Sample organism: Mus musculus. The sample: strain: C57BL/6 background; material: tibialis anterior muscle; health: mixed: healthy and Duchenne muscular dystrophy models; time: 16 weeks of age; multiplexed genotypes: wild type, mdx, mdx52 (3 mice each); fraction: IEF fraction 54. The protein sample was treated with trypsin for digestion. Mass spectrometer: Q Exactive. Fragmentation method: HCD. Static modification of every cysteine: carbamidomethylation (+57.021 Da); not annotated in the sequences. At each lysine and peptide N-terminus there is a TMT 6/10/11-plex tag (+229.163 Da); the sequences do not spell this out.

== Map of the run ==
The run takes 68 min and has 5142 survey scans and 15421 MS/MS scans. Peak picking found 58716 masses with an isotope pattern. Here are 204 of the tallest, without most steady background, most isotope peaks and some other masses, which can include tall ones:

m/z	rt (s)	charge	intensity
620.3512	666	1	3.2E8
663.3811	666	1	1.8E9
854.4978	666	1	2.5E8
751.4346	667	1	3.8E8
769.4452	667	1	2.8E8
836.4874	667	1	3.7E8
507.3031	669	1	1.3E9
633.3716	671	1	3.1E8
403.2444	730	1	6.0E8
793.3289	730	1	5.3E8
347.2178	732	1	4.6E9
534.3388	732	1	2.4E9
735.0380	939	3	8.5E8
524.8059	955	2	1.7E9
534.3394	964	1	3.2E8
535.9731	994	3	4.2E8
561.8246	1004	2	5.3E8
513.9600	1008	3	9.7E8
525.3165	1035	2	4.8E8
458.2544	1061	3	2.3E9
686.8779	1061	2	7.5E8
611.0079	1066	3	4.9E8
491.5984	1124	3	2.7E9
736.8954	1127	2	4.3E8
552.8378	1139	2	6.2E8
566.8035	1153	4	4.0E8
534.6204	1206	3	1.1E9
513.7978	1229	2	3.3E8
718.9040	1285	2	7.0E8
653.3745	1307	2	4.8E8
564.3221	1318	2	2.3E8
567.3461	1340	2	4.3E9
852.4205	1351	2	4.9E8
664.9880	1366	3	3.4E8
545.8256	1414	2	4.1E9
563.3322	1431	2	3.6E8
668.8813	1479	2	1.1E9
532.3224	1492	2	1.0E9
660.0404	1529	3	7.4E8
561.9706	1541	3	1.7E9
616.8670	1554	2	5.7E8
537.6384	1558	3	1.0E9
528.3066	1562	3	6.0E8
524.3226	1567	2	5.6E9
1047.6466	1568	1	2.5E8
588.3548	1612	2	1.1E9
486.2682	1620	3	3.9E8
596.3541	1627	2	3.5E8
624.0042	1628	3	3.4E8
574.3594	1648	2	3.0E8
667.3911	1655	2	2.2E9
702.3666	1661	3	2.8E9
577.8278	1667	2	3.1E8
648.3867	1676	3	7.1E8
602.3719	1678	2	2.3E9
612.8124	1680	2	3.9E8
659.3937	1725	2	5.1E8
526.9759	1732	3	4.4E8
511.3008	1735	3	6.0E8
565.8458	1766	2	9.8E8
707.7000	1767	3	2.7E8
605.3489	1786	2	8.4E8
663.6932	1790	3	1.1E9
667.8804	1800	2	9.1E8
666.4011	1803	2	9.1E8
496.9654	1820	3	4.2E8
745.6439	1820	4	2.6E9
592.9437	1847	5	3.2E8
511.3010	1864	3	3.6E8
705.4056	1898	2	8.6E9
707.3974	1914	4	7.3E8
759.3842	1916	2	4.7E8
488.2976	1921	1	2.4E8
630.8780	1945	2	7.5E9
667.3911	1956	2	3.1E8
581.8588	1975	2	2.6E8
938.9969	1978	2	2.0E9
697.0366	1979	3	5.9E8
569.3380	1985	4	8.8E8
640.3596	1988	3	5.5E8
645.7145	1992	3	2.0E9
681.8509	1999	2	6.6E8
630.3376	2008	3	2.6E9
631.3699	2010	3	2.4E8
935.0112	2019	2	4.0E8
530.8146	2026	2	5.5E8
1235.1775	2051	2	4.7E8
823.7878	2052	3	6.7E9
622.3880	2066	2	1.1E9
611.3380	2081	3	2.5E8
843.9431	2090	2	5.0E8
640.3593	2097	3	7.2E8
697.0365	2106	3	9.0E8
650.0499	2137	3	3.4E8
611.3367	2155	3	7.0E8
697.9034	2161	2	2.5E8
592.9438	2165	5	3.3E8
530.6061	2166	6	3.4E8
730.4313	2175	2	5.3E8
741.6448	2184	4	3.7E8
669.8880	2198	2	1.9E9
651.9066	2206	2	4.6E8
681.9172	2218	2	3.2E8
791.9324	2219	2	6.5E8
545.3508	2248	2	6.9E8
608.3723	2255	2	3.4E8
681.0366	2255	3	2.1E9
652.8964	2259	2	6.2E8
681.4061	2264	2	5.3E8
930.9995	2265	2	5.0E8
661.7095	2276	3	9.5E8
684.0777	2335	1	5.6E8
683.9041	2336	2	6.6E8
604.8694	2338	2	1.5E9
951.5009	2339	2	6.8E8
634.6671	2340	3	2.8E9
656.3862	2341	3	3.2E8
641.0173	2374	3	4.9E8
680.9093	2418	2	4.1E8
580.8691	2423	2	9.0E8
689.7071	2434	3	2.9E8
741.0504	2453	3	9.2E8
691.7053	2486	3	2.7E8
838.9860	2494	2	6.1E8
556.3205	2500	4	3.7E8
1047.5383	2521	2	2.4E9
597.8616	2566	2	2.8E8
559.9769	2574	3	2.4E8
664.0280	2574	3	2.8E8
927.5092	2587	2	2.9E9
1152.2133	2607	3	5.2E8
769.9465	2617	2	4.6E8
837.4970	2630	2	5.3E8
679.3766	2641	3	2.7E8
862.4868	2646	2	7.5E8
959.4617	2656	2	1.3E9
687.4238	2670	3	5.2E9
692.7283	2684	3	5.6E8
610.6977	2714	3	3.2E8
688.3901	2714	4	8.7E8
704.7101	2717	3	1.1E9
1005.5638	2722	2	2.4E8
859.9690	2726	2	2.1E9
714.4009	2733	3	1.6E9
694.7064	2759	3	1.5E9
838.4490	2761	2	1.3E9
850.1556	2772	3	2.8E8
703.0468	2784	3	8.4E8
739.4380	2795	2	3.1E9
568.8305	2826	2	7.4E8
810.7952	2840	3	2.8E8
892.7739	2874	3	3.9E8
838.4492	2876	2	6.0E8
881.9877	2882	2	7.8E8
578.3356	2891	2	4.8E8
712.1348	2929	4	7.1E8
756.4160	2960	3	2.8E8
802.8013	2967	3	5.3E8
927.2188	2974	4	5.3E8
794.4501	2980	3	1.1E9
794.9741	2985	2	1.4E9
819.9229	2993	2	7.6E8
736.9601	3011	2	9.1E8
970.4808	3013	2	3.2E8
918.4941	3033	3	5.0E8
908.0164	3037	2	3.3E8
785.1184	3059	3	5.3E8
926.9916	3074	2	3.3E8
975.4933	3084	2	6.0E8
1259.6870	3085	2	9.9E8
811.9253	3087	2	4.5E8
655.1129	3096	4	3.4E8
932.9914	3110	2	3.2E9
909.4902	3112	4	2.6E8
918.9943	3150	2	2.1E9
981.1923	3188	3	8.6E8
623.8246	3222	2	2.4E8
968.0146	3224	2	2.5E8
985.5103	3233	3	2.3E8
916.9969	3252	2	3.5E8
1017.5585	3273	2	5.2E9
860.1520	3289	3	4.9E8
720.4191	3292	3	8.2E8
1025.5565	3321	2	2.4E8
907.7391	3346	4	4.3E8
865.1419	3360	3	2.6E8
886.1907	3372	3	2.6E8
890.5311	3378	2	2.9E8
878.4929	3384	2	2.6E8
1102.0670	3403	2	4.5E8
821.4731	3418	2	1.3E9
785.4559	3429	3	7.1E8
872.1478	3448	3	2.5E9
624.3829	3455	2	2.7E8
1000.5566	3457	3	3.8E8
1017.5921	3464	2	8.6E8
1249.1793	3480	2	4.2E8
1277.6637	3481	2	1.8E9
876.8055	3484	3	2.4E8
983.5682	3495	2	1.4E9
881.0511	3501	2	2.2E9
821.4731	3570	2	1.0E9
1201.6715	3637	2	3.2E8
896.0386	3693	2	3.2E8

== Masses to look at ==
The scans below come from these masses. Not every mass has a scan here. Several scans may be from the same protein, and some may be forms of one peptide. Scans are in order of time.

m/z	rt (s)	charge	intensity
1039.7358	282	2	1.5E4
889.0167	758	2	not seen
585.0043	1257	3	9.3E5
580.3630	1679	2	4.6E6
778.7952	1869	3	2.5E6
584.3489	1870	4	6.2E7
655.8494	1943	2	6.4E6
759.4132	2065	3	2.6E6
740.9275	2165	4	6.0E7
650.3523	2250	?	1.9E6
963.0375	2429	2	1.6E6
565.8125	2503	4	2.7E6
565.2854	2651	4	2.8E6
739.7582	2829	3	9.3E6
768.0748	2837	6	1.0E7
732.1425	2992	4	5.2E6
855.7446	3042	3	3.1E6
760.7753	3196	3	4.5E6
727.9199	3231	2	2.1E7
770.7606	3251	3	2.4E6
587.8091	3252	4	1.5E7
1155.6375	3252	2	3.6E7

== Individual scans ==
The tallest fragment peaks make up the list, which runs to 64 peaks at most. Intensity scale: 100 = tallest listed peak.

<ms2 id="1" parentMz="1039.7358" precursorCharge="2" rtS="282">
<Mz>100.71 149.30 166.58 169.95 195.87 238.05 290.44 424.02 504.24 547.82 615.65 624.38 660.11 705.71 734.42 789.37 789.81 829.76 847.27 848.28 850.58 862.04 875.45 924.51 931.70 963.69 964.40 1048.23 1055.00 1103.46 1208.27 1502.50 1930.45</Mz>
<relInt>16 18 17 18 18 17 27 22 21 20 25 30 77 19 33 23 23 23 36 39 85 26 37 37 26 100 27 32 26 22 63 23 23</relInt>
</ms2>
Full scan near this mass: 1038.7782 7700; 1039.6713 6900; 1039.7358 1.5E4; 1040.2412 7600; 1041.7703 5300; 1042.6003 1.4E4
Match: unknown

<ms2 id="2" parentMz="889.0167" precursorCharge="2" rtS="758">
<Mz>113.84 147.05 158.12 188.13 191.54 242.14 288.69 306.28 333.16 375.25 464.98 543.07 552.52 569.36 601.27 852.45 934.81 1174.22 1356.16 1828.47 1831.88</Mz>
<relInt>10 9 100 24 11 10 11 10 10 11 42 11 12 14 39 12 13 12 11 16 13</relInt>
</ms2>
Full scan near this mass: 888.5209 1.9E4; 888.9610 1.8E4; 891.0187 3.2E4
Match: unknown

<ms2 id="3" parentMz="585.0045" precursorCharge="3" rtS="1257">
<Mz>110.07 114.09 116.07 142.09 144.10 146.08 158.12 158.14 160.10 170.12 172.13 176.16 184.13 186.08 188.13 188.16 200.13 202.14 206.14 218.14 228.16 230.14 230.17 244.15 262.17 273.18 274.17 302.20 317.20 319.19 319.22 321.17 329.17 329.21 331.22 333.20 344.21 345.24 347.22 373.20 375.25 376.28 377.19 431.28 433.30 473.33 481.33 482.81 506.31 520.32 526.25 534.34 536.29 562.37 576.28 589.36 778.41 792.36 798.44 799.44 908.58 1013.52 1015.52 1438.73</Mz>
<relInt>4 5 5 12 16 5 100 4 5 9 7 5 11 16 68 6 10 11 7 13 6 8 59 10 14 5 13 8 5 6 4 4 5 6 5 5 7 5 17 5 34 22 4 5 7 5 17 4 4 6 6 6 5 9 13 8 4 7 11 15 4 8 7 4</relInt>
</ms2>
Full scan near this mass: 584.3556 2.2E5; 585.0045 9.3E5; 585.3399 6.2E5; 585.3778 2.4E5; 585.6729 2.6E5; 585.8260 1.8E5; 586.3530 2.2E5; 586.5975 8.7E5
Match: SSGDTDEVKK (low)
Interpreted peaks: y1 = 376.28; y4++ = 481.33; y6++ = 589.36; b1 = 317.20; b4 = 576.28; b6 = 792.36; whole tag = 230.17

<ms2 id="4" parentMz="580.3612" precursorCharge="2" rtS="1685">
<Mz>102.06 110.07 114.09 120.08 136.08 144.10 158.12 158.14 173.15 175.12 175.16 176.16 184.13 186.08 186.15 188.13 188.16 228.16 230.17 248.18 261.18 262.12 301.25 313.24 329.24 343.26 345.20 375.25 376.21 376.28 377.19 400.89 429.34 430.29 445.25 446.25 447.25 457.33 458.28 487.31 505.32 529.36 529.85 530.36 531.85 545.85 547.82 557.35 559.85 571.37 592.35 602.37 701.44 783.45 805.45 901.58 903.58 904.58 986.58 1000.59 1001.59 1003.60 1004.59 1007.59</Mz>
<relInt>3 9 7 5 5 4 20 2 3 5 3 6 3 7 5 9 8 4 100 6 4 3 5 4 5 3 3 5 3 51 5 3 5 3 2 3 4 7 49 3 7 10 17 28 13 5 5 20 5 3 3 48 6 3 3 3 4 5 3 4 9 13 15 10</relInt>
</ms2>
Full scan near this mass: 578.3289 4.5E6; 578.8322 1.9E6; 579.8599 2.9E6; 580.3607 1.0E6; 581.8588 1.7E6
Match: no confident match

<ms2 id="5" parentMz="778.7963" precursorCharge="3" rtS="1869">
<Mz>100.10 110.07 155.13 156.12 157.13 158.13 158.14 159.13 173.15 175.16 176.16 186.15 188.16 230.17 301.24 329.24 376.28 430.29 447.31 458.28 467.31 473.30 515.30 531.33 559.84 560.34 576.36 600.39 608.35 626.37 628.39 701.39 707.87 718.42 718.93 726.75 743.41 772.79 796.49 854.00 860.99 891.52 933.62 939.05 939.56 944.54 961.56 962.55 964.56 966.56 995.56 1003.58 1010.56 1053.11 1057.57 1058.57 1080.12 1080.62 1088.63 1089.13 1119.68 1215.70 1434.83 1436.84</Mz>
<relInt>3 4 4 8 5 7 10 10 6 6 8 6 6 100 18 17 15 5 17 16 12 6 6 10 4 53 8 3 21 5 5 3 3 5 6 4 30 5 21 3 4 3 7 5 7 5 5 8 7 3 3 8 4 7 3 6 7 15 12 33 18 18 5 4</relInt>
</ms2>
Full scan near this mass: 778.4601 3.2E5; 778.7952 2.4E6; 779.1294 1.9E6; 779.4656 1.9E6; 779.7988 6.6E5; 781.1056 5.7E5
Match: VEGLDKDGEKEAK (very high)
Interpreted peaks: y1 = 376.28; y2 = 447.31; y3 = 576.36; y4 = 933.62; y4++ = 467.31; y6 = 1119.68; y6++ = 560.34; y8++ = 796.49; y9++ = 854.00; y11++ = 939.05; y11+++ = 626.37; y12++ = 1003.58; b1 = 329.24; b2 = 458.28; b3 = 515.30; b4 = 628.39; b5 = 743.41; b7 = 1215.70; b7++ = 608.35; b9++ = 701.39; b11++ = 944.54; a1 = 301.24; a2 = 430.29; a4 = 600.39; precursor-H2O+++ = 772.79; internal-DK = 473.30; whole tag = 230.17; y11++ isotope = 939.56

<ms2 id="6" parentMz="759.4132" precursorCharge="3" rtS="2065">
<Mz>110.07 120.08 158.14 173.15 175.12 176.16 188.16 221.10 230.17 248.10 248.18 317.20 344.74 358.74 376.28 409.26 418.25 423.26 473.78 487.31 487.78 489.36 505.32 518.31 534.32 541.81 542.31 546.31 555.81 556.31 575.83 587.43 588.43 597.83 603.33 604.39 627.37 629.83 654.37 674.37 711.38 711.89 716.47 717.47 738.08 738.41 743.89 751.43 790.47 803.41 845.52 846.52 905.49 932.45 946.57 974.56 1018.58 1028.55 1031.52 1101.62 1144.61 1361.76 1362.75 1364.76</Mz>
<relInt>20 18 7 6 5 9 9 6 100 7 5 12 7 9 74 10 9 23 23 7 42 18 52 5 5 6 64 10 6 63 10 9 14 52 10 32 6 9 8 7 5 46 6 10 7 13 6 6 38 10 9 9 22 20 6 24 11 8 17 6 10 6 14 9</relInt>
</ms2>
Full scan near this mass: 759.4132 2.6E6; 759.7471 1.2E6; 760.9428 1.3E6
Match: KEEEHM(+15.99)IDWVEK (very high)
Interpreted peaks: y1 = 376.28; y2 = 505.32; y3 = 604.39; y4 = 790.47; y5 = 905.49; y6 = 1018.58; b1 = 587.43; b2 = 716.47; b2++ = 358.74; b3 = 845.52; b3++ = 423.26; b4 = 974.56; b4++ = 487.78; b5++ = 556.31; b6++ = 629.83; b8++ = 743.89; y2-H2O = 487.31; y7-CH4SO = 1101.62; a4 = 946.57; precursor-CH4SO+++ = 738.08; Imm-H = 110.07; whole tag = 230.17; precursor-CH4SO+++ isotope = 738.41; b3 isotope = 846.52

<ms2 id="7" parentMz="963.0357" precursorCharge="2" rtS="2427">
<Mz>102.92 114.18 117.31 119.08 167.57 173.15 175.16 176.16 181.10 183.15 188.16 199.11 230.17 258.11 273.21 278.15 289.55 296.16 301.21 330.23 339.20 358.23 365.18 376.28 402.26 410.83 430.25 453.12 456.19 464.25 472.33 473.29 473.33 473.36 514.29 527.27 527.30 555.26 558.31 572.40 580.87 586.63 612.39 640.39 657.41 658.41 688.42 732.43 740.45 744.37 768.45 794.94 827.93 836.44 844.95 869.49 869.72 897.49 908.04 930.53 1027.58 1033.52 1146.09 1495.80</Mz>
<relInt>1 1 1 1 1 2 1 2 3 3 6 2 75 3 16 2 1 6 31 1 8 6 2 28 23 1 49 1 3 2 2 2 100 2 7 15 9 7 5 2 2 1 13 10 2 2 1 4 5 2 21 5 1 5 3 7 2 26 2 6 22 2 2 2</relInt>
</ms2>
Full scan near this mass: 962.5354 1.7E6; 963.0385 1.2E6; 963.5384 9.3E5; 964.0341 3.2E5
Match: AEPIQEPPTCVPK via the M+1 peak (very high)
Interpreted peaks: y1 = 376.28; y2 = 473.33; y3 = 572.40; y4 = 732.43; y6 = 930.53; y7 = 1027.58; y7++ = 514.29; b1 = 301.21; b2 = 430.25; b3 = 527.30; b4 = 640.39; b5 = 768.45; b6 = 897.49; a1 = 273.21; a2 = 402.26; a4 = 612.39; a5 = 740.45; a6 = 869.49; internal-PT-H2O = 181.10; internal-PT = 199.11; internal-QE = 258.11; internal-PPT-H2O = 278.15; internal-PPT = 296.16; internal-PIQ = 339.20; internal-PPTC = 456.19; internal-PPTCV = 555.26; whole tag = 230.17

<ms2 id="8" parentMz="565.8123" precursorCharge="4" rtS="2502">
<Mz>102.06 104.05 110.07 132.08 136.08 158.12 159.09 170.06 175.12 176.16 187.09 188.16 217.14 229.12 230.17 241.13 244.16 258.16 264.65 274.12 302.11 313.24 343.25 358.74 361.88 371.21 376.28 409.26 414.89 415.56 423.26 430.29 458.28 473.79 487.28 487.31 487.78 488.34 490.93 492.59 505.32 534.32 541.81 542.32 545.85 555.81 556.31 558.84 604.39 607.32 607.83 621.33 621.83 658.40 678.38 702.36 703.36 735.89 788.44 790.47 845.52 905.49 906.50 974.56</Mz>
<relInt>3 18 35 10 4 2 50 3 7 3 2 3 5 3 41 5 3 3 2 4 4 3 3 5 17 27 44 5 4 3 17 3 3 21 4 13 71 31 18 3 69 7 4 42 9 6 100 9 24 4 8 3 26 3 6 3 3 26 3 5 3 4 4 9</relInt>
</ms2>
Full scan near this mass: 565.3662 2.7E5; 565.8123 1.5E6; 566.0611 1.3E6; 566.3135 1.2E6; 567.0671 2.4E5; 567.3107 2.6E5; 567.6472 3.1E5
Compared with scan 6, the neutral mass is about 16.00 Da lighter. Recurring here: that scan's b4, b4++, b5++, y1, y2, y3, y4 and y5. Moved by the same mass, divided by the ion's charge: that scan's b6++ to 621.83, b8++ to 735.89.
Match: KEEEHMIDWVEK (very high)
Interpreted peaks: y1 = 376.28; y2 = 505.32; y3 = 604.39; y4 = 790.47; y5 = 905.49; b2++ = 358.74; b3 = 845.52; b3++ = 423.26; b4 = 974.56; b4++ = 487.78; b5++ = 556.31; b5+++ = 371.21; b6++ = 621.83; b6+++ = 414.89; b7++ = 678.38; b8++ = 735.89; b8+++ = 490.93; y2-H2O = 487.31; y2-H2O++ = 244.16; internal-ID = 229.12; internal-DW-CO = 274.12; internal-DW = 302.11; Imm-E = 102.06; Imm-M = 104.05; Imm-H = 110.07; Imm-W = 159.09; whole tag = 230.17; y5 isotope = 906.50

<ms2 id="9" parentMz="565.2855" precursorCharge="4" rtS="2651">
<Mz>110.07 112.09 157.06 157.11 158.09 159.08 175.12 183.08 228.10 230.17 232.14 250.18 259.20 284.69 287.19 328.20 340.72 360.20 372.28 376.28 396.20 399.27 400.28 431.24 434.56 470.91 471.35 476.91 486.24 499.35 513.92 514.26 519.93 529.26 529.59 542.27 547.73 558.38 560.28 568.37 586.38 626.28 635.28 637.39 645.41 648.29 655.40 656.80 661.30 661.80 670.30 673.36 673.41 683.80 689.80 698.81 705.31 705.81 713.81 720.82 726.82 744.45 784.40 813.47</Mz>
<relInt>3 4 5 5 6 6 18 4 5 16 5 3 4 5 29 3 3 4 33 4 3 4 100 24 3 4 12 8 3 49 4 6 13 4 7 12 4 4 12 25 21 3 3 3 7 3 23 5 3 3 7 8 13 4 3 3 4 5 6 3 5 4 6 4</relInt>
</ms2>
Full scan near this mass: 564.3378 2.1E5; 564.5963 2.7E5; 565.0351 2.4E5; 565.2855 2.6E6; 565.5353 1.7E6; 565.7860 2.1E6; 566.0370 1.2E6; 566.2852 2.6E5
Match: GLVSSASATVSTQELEAQGR, carrying a calcium ion in place of two protons (+37.947 Da) at an undetermined site (high)
Interpreted peaks: y1 = 175.12; y2 = 232.14; y3 = 360.20; y4 = 431.24; y5 = 560.28; y6 = 673.36; b1 = 287.19; b2 = 400.28; b3 = 499.35; b4 = 586.38; b5 = 673.41; b6 = 744.45; y1-H2O = 157.11; y1-NH3 = 158.09; y5-H2O = 542.27; y12-NH3++ = 670.30; y13-NH3++ = 705.81; b4-H2O = 568.37; b5-H2O = 655.40; b7-H2O = 813.47; a1 = 259.20; a2 = 372.28; a3 = 471.35; a4 = 558.38; a5 = 645.41; internal-SA = 159.08; Imm-R-NH3 = 112.09; whole tag = 230.17

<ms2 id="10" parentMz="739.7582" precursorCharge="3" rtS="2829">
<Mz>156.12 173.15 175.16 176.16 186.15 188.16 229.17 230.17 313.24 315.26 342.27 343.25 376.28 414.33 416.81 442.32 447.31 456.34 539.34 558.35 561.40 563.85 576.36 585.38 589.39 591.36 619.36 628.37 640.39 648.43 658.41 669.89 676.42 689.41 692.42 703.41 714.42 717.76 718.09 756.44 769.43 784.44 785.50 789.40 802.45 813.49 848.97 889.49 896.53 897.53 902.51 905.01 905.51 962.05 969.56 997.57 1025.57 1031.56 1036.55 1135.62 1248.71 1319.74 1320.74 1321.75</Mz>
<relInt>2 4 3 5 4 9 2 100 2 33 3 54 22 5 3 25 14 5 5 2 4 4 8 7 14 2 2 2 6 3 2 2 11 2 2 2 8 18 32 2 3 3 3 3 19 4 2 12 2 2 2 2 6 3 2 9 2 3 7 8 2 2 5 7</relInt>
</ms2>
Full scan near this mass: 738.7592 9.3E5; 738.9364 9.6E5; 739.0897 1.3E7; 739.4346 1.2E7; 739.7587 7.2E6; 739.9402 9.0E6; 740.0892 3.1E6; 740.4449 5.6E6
Match: ILEEVM(+15.99)EKETYK via the M+2 peak (very high)
Interpreted peaks: y1 = 376.28; y2 = 539.34; y3 = 640.39; y4 = 769.43; y5++ = 563.85; y6++ = 628.37; b1 = 343.25; b2 = 456.34; b3 = 585.38; b4 = 714.42; b5 = 813.49; y6-H2O++ = 619.36; b6-CH4SO = 896.53; b7-CH4SO = 1025.57; a1 = 315.26; a5 = 785.50; precursor-CH4SO+++ = 717.76; whole tag = 230.17; precursor-CH4SO+++ isotope = 718.09; b6-CH4SO isotope = 897.53

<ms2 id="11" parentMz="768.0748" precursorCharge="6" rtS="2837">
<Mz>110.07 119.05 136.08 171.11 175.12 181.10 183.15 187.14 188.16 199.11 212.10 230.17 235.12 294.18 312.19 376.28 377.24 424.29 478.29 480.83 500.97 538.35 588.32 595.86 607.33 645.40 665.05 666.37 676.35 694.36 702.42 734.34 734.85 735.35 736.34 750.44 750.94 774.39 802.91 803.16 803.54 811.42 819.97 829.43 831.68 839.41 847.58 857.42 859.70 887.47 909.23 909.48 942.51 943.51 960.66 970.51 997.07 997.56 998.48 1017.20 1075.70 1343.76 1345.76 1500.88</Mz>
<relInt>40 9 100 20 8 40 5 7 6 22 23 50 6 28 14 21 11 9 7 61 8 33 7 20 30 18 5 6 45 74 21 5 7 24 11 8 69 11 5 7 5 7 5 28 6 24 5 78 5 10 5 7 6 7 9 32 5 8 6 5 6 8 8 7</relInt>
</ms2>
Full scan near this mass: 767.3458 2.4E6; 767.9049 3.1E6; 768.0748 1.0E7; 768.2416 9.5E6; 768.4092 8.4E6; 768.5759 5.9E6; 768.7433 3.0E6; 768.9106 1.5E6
Match: FTESYIPTIICSHEDKDDLGANHPNVDDINKK via the M+1 peak (high)
Interpreted peaks: y1 = 376.28; y3 = 847.58; y3++ = 424.29; y4 = 960.66; y4++ = 480.83; y5 = 1075.70; y5++ = 538.35; y6++ = 595.86; y7++ = 645.40; y8++ = 702.42; y9 = 1500.88; y9++ = 750.94; y9+++ = 500.97; y14++ = 997.07; y14+++ = 665.05; b1 = 377.24; b2 = 478.29; b3 = 607.33; b4 = 694.36; b5 = 857.42; b6 = 970.51; b4-H2O = 676.35; b5-H2O = 839.41; a4 = 666.37; a5 = 829.43; a6 = 942.51; internal-LG = 171.11; internal-PT-H2O = 181.10; internal-PT = 199.11; internal-PN = 212.10; internal-HP = 235.12; internal-IPT-H2O = 294.18; internal-IPT = 312.19; internal-DKD = 588.32; Imm-H = 110.07; Imm-Y = 136.08; whole tag = 230.17; a6 isotope = 943.51; y14++ isotope = 997.56

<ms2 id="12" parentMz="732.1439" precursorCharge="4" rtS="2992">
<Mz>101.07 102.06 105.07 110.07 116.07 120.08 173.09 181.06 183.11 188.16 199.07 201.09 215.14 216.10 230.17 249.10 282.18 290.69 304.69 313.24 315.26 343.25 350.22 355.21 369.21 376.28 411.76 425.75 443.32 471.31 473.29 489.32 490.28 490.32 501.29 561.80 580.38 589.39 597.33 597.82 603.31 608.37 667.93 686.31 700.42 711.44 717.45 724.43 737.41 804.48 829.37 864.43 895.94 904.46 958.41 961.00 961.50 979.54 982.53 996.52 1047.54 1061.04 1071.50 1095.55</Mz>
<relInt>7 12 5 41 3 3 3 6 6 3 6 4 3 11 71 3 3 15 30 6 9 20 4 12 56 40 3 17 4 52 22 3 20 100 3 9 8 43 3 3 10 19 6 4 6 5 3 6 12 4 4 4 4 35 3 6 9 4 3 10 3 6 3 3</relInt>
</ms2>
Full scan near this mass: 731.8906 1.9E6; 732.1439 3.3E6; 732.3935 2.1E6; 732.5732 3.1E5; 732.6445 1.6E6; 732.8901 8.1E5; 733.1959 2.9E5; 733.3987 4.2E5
Match: no reliable match

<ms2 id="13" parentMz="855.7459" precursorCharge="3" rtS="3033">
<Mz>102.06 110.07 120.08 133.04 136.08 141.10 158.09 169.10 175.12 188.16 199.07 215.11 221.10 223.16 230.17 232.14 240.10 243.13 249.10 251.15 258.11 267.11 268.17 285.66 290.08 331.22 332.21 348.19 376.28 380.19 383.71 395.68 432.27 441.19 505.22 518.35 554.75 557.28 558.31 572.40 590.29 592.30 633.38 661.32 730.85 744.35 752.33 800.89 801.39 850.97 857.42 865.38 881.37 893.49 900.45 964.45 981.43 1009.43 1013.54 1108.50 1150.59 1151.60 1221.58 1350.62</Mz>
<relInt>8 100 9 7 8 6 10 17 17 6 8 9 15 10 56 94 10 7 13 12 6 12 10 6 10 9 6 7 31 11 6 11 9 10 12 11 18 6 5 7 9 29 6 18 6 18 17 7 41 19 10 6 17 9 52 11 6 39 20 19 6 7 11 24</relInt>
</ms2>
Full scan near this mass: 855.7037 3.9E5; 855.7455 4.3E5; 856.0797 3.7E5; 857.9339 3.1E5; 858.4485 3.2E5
Match: TTCCEQVLEHLVGM(+15.99)AGSVDGR via the M+1 peak (very high)
Interpreted peaks: y1 = 175.12; y2 = 232.14; y6 = 590.29; y7 = 661.32; y9 = 865.38; y10 = 964.45; b1 = 331.22; b2 = 432.27; b3 = 592.30; b4 = 752.33; b5 = 881.37; b6 = 1009.43; b7 = 1108.50; b8 = 1221.58; b9 = 1350.62; b10++ = 744.35; b11++ = 800.89; y1-NH3 = 158.09; y2-NH3 = 215.11; y8-H2O++ = 395.68; y9-CH4SO = 801.39; y10-CH4SO = 900.45; y11-CH4SO = 1013.54; y12-CH4SO = 1150.59; a6 = 981.43; internal-HL-CO = 223.16; internal-EQ-H2O = 240.10; internal-LE = 243.13; internal-EH-H2O = 249.10; internal-HL = 251.15; internal-EQ = 258.11; internal-EH = 267.11; internal-CE = 290.08; internal-LEH = 380.19; Imm-E = 102.06; Imm-H = 110.07; Imm-C(cam) = 133.04; whole tag = 230.17; y12-CH4SO isotope = 1151.60

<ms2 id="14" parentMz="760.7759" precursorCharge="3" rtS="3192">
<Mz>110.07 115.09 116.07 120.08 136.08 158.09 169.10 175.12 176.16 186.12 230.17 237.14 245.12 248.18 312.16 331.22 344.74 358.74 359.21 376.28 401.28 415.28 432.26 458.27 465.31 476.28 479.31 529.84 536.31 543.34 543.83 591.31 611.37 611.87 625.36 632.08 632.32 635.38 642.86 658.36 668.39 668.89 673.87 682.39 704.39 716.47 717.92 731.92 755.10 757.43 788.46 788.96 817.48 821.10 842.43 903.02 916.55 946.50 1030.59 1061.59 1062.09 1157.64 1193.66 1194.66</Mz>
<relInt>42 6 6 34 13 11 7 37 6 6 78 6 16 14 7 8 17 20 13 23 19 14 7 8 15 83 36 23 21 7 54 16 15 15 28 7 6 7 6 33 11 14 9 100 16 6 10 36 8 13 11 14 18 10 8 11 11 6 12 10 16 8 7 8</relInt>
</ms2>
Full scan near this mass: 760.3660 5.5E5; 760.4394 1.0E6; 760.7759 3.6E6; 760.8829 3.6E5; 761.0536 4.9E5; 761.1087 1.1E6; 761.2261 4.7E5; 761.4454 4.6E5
Match: EKIQEYNVLLDTLSR via the M+1 peak (very high)
Interpreted peaks: y1 = 175.12; y4 = 476.28; y5 = 591.31; y6 = 704.39; y7 = 817.48; y8 = 916.55; y9 = 1030.59; y10 = 1193.66; b1 = 359.21; b2 = 716.47; b2++ = 358.74; b3++ = 415.28; b4++ = 479.31; b5++ = 543.83; b6++ = 625.36; b7++ = 682.39; b8++ = 731.92; b9++ = 788.46; y1-NH3 = 158.09; y2-NH3 = 245.12; y4-H2O = 458.27; b7-NH3++ = 673.87; a1 = 331.22; Imm-Y = 136.08; whole tag = 230.17; b9++ isotope = 788.96; y10 isotope = 1194.66

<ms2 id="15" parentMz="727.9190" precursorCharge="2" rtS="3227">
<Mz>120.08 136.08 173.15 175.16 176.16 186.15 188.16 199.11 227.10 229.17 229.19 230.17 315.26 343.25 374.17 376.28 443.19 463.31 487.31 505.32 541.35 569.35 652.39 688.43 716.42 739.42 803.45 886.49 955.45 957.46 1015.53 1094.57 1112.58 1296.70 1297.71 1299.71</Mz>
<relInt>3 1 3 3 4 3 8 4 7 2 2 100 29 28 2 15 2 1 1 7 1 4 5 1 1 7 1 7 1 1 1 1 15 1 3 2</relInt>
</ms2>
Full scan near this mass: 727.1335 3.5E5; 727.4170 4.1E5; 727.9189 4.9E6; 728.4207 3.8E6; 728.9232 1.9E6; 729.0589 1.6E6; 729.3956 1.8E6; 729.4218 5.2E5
Match: LPEFSFEK (very high)
Interpreted peaks: y1 = 376.28; y2 = 505.32; y3 = 652.39; y4 = 739.42; y5 = 886.49; y6 = 1015.53; y7 = 1112.58; b1 = 343.25; b3 = 569.35; b4 = 716.42; b5 = 803.45; y2-H2O = 487.31; y7-H2O = 1094.57; a1 = 315.26; a3 = 541.35; a4 = 688.43; internal-PE-CO = 199.11; internal-PE = 227.10; internal-PEF = 374.17; Imm-F = 120.08; whole tag = 230.17

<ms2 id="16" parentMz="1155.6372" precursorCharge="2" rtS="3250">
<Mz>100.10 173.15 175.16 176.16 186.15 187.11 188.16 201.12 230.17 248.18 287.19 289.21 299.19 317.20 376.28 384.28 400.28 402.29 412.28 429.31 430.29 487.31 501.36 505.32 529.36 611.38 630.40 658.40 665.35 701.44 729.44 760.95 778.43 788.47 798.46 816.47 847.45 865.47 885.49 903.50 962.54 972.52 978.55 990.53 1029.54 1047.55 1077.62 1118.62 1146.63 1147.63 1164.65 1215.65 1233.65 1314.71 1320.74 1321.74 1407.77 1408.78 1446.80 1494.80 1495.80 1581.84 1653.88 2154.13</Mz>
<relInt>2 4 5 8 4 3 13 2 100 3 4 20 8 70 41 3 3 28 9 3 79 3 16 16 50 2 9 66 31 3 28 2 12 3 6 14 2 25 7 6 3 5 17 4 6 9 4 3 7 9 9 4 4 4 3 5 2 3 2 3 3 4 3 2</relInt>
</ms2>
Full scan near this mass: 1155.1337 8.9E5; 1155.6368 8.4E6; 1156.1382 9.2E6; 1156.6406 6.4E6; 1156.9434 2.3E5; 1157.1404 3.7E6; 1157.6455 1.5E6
Match: SLVEASSSGVSVLSLCEK (very high)
Interpreted peaks: y1 = 376.28; y2 = 505.32; y3 = 665.35; y4 = 778.43; y5 = 865.47; y6 = 978.55; y7 = 1077.62; y8 = 1164.65; y10 = 1320.74; y11 = 1407.77; y12 = 1494.80; y13 = 1581.84; b1 = 317.20; b2 = 430.29; b3 = 529.36; b4 = 658.40; b5 = 729.44; b6 = 816.47; b7 = 903.50; b8 = 990.53; b9 = 1047.55; b10 = 1146.63; b11 = 1233.65; y2-H2O = 487.31; y5-H2O = 847.45; y8-NH3 = 1147.63; b2-H2O = 412.28; b6-H2O = 798.46; b7-H2O = 885.49; b8-H2O = 972.52; b9-H2O = 1029.54; b11-H2O = 1215.65; b12-H2O = 1314.71; a1 = 289.21; a2 = 402.29; a3 = 501.36; a4 = 630.40; a5 = 701.44; a6 = 788.47; a8 = 962.54; a10 = 1118.62; internal-VS = 187.11; internal-LS = 201.12; whole tag = 230.17; y11 isotope = 1408.78; y12 isotope = 1495.80

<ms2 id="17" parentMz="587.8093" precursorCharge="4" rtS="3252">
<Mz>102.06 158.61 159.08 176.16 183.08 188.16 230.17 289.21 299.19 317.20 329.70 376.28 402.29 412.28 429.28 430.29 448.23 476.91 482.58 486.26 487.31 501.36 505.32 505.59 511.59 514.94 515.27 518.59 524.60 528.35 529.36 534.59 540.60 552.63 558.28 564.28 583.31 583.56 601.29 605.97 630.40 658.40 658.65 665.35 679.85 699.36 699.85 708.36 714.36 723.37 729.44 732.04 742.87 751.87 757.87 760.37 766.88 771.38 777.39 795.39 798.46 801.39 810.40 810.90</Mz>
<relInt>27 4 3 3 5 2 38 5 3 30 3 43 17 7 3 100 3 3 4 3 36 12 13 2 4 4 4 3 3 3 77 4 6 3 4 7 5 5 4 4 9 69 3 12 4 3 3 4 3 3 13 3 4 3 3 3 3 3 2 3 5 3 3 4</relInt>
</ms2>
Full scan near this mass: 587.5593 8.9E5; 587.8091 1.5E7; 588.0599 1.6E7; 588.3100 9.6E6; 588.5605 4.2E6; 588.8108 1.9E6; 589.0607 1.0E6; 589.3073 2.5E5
Match: unidentified

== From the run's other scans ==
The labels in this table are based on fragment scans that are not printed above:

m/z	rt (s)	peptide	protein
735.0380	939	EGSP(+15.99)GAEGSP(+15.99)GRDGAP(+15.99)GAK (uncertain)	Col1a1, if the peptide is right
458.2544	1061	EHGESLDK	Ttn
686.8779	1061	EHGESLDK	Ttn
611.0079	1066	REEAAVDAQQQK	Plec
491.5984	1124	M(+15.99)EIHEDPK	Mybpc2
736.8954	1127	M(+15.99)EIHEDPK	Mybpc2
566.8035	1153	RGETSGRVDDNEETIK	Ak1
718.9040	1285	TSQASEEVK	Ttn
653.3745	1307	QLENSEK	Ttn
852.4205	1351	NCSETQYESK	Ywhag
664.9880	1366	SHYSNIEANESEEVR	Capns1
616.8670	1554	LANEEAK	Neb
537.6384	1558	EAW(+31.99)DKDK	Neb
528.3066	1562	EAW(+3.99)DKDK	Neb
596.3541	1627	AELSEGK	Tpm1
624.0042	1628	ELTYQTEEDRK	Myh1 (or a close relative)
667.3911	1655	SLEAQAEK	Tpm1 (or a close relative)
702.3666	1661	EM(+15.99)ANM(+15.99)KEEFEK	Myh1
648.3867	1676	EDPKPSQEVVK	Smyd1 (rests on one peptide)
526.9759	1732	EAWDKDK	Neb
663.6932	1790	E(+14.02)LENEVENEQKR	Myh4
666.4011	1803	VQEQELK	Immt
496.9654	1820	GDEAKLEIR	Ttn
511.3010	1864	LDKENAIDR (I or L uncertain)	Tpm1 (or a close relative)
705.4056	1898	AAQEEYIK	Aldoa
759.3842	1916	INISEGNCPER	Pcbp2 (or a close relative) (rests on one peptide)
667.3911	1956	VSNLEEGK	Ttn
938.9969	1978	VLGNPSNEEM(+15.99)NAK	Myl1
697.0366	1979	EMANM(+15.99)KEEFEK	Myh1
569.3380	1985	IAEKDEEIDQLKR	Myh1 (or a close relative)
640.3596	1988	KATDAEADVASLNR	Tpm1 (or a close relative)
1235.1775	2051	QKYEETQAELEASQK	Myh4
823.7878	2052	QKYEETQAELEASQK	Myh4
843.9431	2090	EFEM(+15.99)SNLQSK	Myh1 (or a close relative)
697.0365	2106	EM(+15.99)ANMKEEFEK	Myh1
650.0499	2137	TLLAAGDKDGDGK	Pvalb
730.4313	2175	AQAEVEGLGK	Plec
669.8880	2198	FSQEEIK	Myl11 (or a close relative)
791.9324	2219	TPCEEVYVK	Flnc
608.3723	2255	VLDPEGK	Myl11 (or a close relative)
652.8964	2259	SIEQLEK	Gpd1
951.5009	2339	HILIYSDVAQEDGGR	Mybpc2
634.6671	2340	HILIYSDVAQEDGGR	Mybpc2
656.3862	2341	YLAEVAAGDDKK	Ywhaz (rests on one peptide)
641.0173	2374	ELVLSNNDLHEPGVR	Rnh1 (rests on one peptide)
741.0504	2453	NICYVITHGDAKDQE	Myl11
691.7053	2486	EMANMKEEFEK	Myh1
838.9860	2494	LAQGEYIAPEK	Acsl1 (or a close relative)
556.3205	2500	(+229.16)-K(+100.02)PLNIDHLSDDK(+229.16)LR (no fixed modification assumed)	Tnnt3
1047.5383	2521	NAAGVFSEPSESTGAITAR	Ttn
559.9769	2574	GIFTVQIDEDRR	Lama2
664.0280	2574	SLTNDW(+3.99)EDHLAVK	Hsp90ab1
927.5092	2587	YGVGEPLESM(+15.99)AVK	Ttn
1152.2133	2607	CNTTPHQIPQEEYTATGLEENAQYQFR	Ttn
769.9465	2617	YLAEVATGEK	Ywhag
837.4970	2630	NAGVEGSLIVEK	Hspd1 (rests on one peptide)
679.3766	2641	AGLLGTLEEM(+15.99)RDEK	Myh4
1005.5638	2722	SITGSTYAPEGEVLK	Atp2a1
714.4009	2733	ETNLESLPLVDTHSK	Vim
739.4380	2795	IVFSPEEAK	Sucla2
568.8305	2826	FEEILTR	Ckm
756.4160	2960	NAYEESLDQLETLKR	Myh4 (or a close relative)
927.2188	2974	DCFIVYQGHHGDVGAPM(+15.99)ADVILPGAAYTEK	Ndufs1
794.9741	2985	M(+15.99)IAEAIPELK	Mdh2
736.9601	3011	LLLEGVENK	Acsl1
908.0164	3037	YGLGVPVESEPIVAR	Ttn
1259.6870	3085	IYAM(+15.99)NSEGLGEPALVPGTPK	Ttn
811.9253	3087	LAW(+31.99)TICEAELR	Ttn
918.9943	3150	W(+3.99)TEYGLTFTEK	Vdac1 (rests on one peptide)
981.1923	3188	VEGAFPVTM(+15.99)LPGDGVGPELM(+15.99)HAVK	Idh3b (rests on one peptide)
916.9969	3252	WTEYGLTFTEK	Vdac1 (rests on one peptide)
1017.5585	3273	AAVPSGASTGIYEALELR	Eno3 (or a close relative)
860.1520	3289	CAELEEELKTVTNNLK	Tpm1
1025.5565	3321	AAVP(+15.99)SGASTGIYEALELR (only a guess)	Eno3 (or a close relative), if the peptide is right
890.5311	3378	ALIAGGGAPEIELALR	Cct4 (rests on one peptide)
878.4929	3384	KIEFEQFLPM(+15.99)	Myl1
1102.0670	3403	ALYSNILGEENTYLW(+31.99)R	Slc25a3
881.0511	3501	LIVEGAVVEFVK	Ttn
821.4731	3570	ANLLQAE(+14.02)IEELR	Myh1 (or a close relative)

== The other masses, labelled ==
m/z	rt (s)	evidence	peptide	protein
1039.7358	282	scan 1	unlabelled	-
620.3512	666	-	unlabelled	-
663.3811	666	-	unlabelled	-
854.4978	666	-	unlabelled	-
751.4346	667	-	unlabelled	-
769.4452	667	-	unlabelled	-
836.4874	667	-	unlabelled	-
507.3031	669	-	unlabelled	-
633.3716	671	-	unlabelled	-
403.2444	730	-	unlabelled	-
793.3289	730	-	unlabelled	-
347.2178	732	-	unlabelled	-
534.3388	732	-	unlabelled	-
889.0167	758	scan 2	unlabelled	-
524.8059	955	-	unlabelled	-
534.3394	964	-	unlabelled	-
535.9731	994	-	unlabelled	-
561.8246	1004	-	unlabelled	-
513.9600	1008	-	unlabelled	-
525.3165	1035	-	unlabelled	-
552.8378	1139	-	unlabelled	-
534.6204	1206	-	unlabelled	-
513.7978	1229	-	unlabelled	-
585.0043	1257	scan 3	SSGDTDEVKK (uncertain)	Ppp1r12b, if the peptide is right
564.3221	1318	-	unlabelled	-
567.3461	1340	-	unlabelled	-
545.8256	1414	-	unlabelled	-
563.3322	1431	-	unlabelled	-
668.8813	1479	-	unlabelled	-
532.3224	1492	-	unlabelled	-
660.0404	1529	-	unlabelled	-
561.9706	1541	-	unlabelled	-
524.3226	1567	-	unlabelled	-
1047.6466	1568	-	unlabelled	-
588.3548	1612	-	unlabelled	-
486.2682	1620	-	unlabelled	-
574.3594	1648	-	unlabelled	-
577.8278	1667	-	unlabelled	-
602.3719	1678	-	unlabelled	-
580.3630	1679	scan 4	unlabelled	-
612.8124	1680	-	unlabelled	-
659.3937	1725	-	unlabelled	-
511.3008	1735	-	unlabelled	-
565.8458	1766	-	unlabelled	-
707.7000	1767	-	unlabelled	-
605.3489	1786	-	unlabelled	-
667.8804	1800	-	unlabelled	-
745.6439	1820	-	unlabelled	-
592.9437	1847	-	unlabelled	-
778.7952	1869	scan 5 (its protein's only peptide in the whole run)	VEGLDKDGEKEAK	Lrpap1 (rests on one peptide)
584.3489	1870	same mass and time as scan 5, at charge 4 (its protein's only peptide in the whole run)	VEGLDKDGEKEAK	Lrpap1 (rests on one peptide)
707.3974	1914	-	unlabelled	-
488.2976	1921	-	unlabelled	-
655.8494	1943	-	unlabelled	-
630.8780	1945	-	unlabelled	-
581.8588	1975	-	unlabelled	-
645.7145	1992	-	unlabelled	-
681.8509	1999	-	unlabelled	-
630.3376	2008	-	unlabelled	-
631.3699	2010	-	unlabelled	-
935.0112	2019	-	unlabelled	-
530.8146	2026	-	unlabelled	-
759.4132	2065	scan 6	KEEEHM(+15.99)IDWVEK	Atp5pb
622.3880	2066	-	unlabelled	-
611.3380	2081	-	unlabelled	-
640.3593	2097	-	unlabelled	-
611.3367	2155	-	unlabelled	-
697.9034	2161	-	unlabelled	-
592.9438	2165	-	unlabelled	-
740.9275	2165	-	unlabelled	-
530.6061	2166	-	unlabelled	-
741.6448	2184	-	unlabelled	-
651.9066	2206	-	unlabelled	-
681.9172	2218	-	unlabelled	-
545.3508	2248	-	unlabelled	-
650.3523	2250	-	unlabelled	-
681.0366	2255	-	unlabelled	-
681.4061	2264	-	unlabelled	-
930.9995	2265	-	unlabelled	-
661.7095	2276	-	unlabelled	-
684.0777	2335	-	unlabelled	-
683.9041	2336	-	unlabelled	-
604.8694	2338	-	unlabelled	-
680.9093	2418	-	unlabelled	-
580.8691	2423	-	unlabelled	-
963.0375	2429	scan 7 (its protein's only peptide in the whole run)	AEPIQEPPTCVPK via the M+1 peak	Fhod1 (rests on one peptide)
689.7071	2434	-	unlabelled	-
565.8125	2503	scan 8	KEEEHMIDWVEK	Atp5pb
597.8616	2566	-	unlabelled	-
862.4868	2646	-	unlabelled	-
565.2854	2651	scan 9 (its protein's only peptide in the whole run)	GLVSSASATVSTQELEAQGR plus a calcium ion in place of two protons (+37.947 Da), site not determined	Ppp1r3a (rests on one peptide)
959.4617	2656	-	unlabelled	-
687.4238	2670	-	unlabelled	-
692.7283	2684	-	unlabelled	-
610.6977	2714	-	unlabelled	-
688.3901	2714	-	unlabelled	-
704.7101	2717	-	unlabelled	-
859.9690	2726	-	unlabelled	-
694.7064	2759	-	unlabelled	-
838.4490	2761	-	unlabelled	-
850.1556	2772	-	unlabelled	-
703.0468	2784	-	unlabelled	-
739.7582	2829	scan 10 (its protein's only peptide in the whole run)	ILEEVM(+15.99)EKETYK via the M+2 peak	Lnpk (rests on one peptide)
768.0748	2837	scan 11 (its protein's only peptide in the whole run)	FTESYIPTIICSHEDKDDLGANHPNVDDINKK via the M+1 peak	Ppp1r3a (rests on one peptide)
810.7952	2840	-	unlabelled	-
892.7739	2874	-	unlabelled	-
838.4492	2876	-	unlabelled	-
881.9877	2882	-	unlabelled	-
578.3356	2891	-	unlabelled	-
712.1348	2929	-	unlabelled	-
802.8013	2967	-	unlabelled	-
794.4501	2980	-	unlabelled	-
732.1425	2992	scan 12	unlabelled	-
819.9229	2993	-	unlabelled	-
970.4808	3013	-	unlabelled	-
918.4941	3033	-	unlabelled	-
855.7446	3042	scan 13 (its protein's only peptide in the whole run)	TTCCEQVLEHLVGM(+15.99)AGSVDGR via the M+1 peak	Myo18b (rests on one peptide)
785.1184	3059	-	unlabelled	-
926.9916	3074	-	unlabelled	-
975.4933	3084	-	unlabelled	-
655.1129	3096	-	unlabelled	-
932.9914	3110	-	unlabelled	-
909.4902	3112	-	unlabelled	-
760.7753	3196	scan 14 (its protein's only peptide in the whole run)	EKIQEYNVLLDTLSR via the M+1 peak	Lrpap1 (rests on one peptide)
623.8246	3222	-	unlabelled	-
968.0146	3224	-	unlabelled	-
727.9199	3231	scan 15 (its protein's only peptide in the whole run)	LPEFSFEK	Lnpk (rests on one peptide)
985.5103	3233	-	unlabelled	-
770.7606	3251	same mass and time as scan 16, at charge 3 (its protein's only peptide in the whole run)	SLVEASSSGVSVLSLCEK	Pa2g4 (rests on one peptide)
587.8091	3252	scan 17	unlabelled	-
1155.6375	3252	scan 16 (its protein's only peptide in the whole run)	SLVEASSSGVSVLSLCEK	Pa2g4 (rests on one peptide)
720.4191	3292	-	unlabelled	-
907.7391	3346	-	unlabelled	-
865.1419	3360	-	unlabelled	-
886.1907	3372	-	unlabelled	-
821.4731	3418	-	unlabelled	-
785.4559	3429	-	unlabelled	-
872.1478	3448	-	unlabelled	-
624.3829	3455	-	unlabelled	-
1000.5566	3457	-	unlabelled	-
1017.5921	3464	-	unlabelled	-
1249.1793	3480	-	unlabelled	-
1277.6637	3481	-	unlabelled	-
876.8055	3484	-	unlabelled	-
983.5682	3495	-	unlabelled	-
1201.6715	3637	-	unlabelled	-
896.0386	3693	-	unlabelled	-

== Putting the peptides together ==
- Scans 5 and 14: 2 peptides of Alpha-2-macroglobulin receptor-associated protein (Lrpap1, P55302). These scans cover residues 101-113 and 184-198 of its 360 residues.
- Scans 9 and 11: 2 peptides of Protein phosphatase 1 regulatory subunit 3A (Ppp1r3a, Q99MR9). These scans cover residues 281-312 and 1012-1031 of its 1089 residues.
- Scans 10 and 15: 2 peptides of Endoplasmic reticulum junction formation protein lunapark (Lnpk, Q7TQ95). These scans cover residues 119-130 and 312-319 of its 425 residues.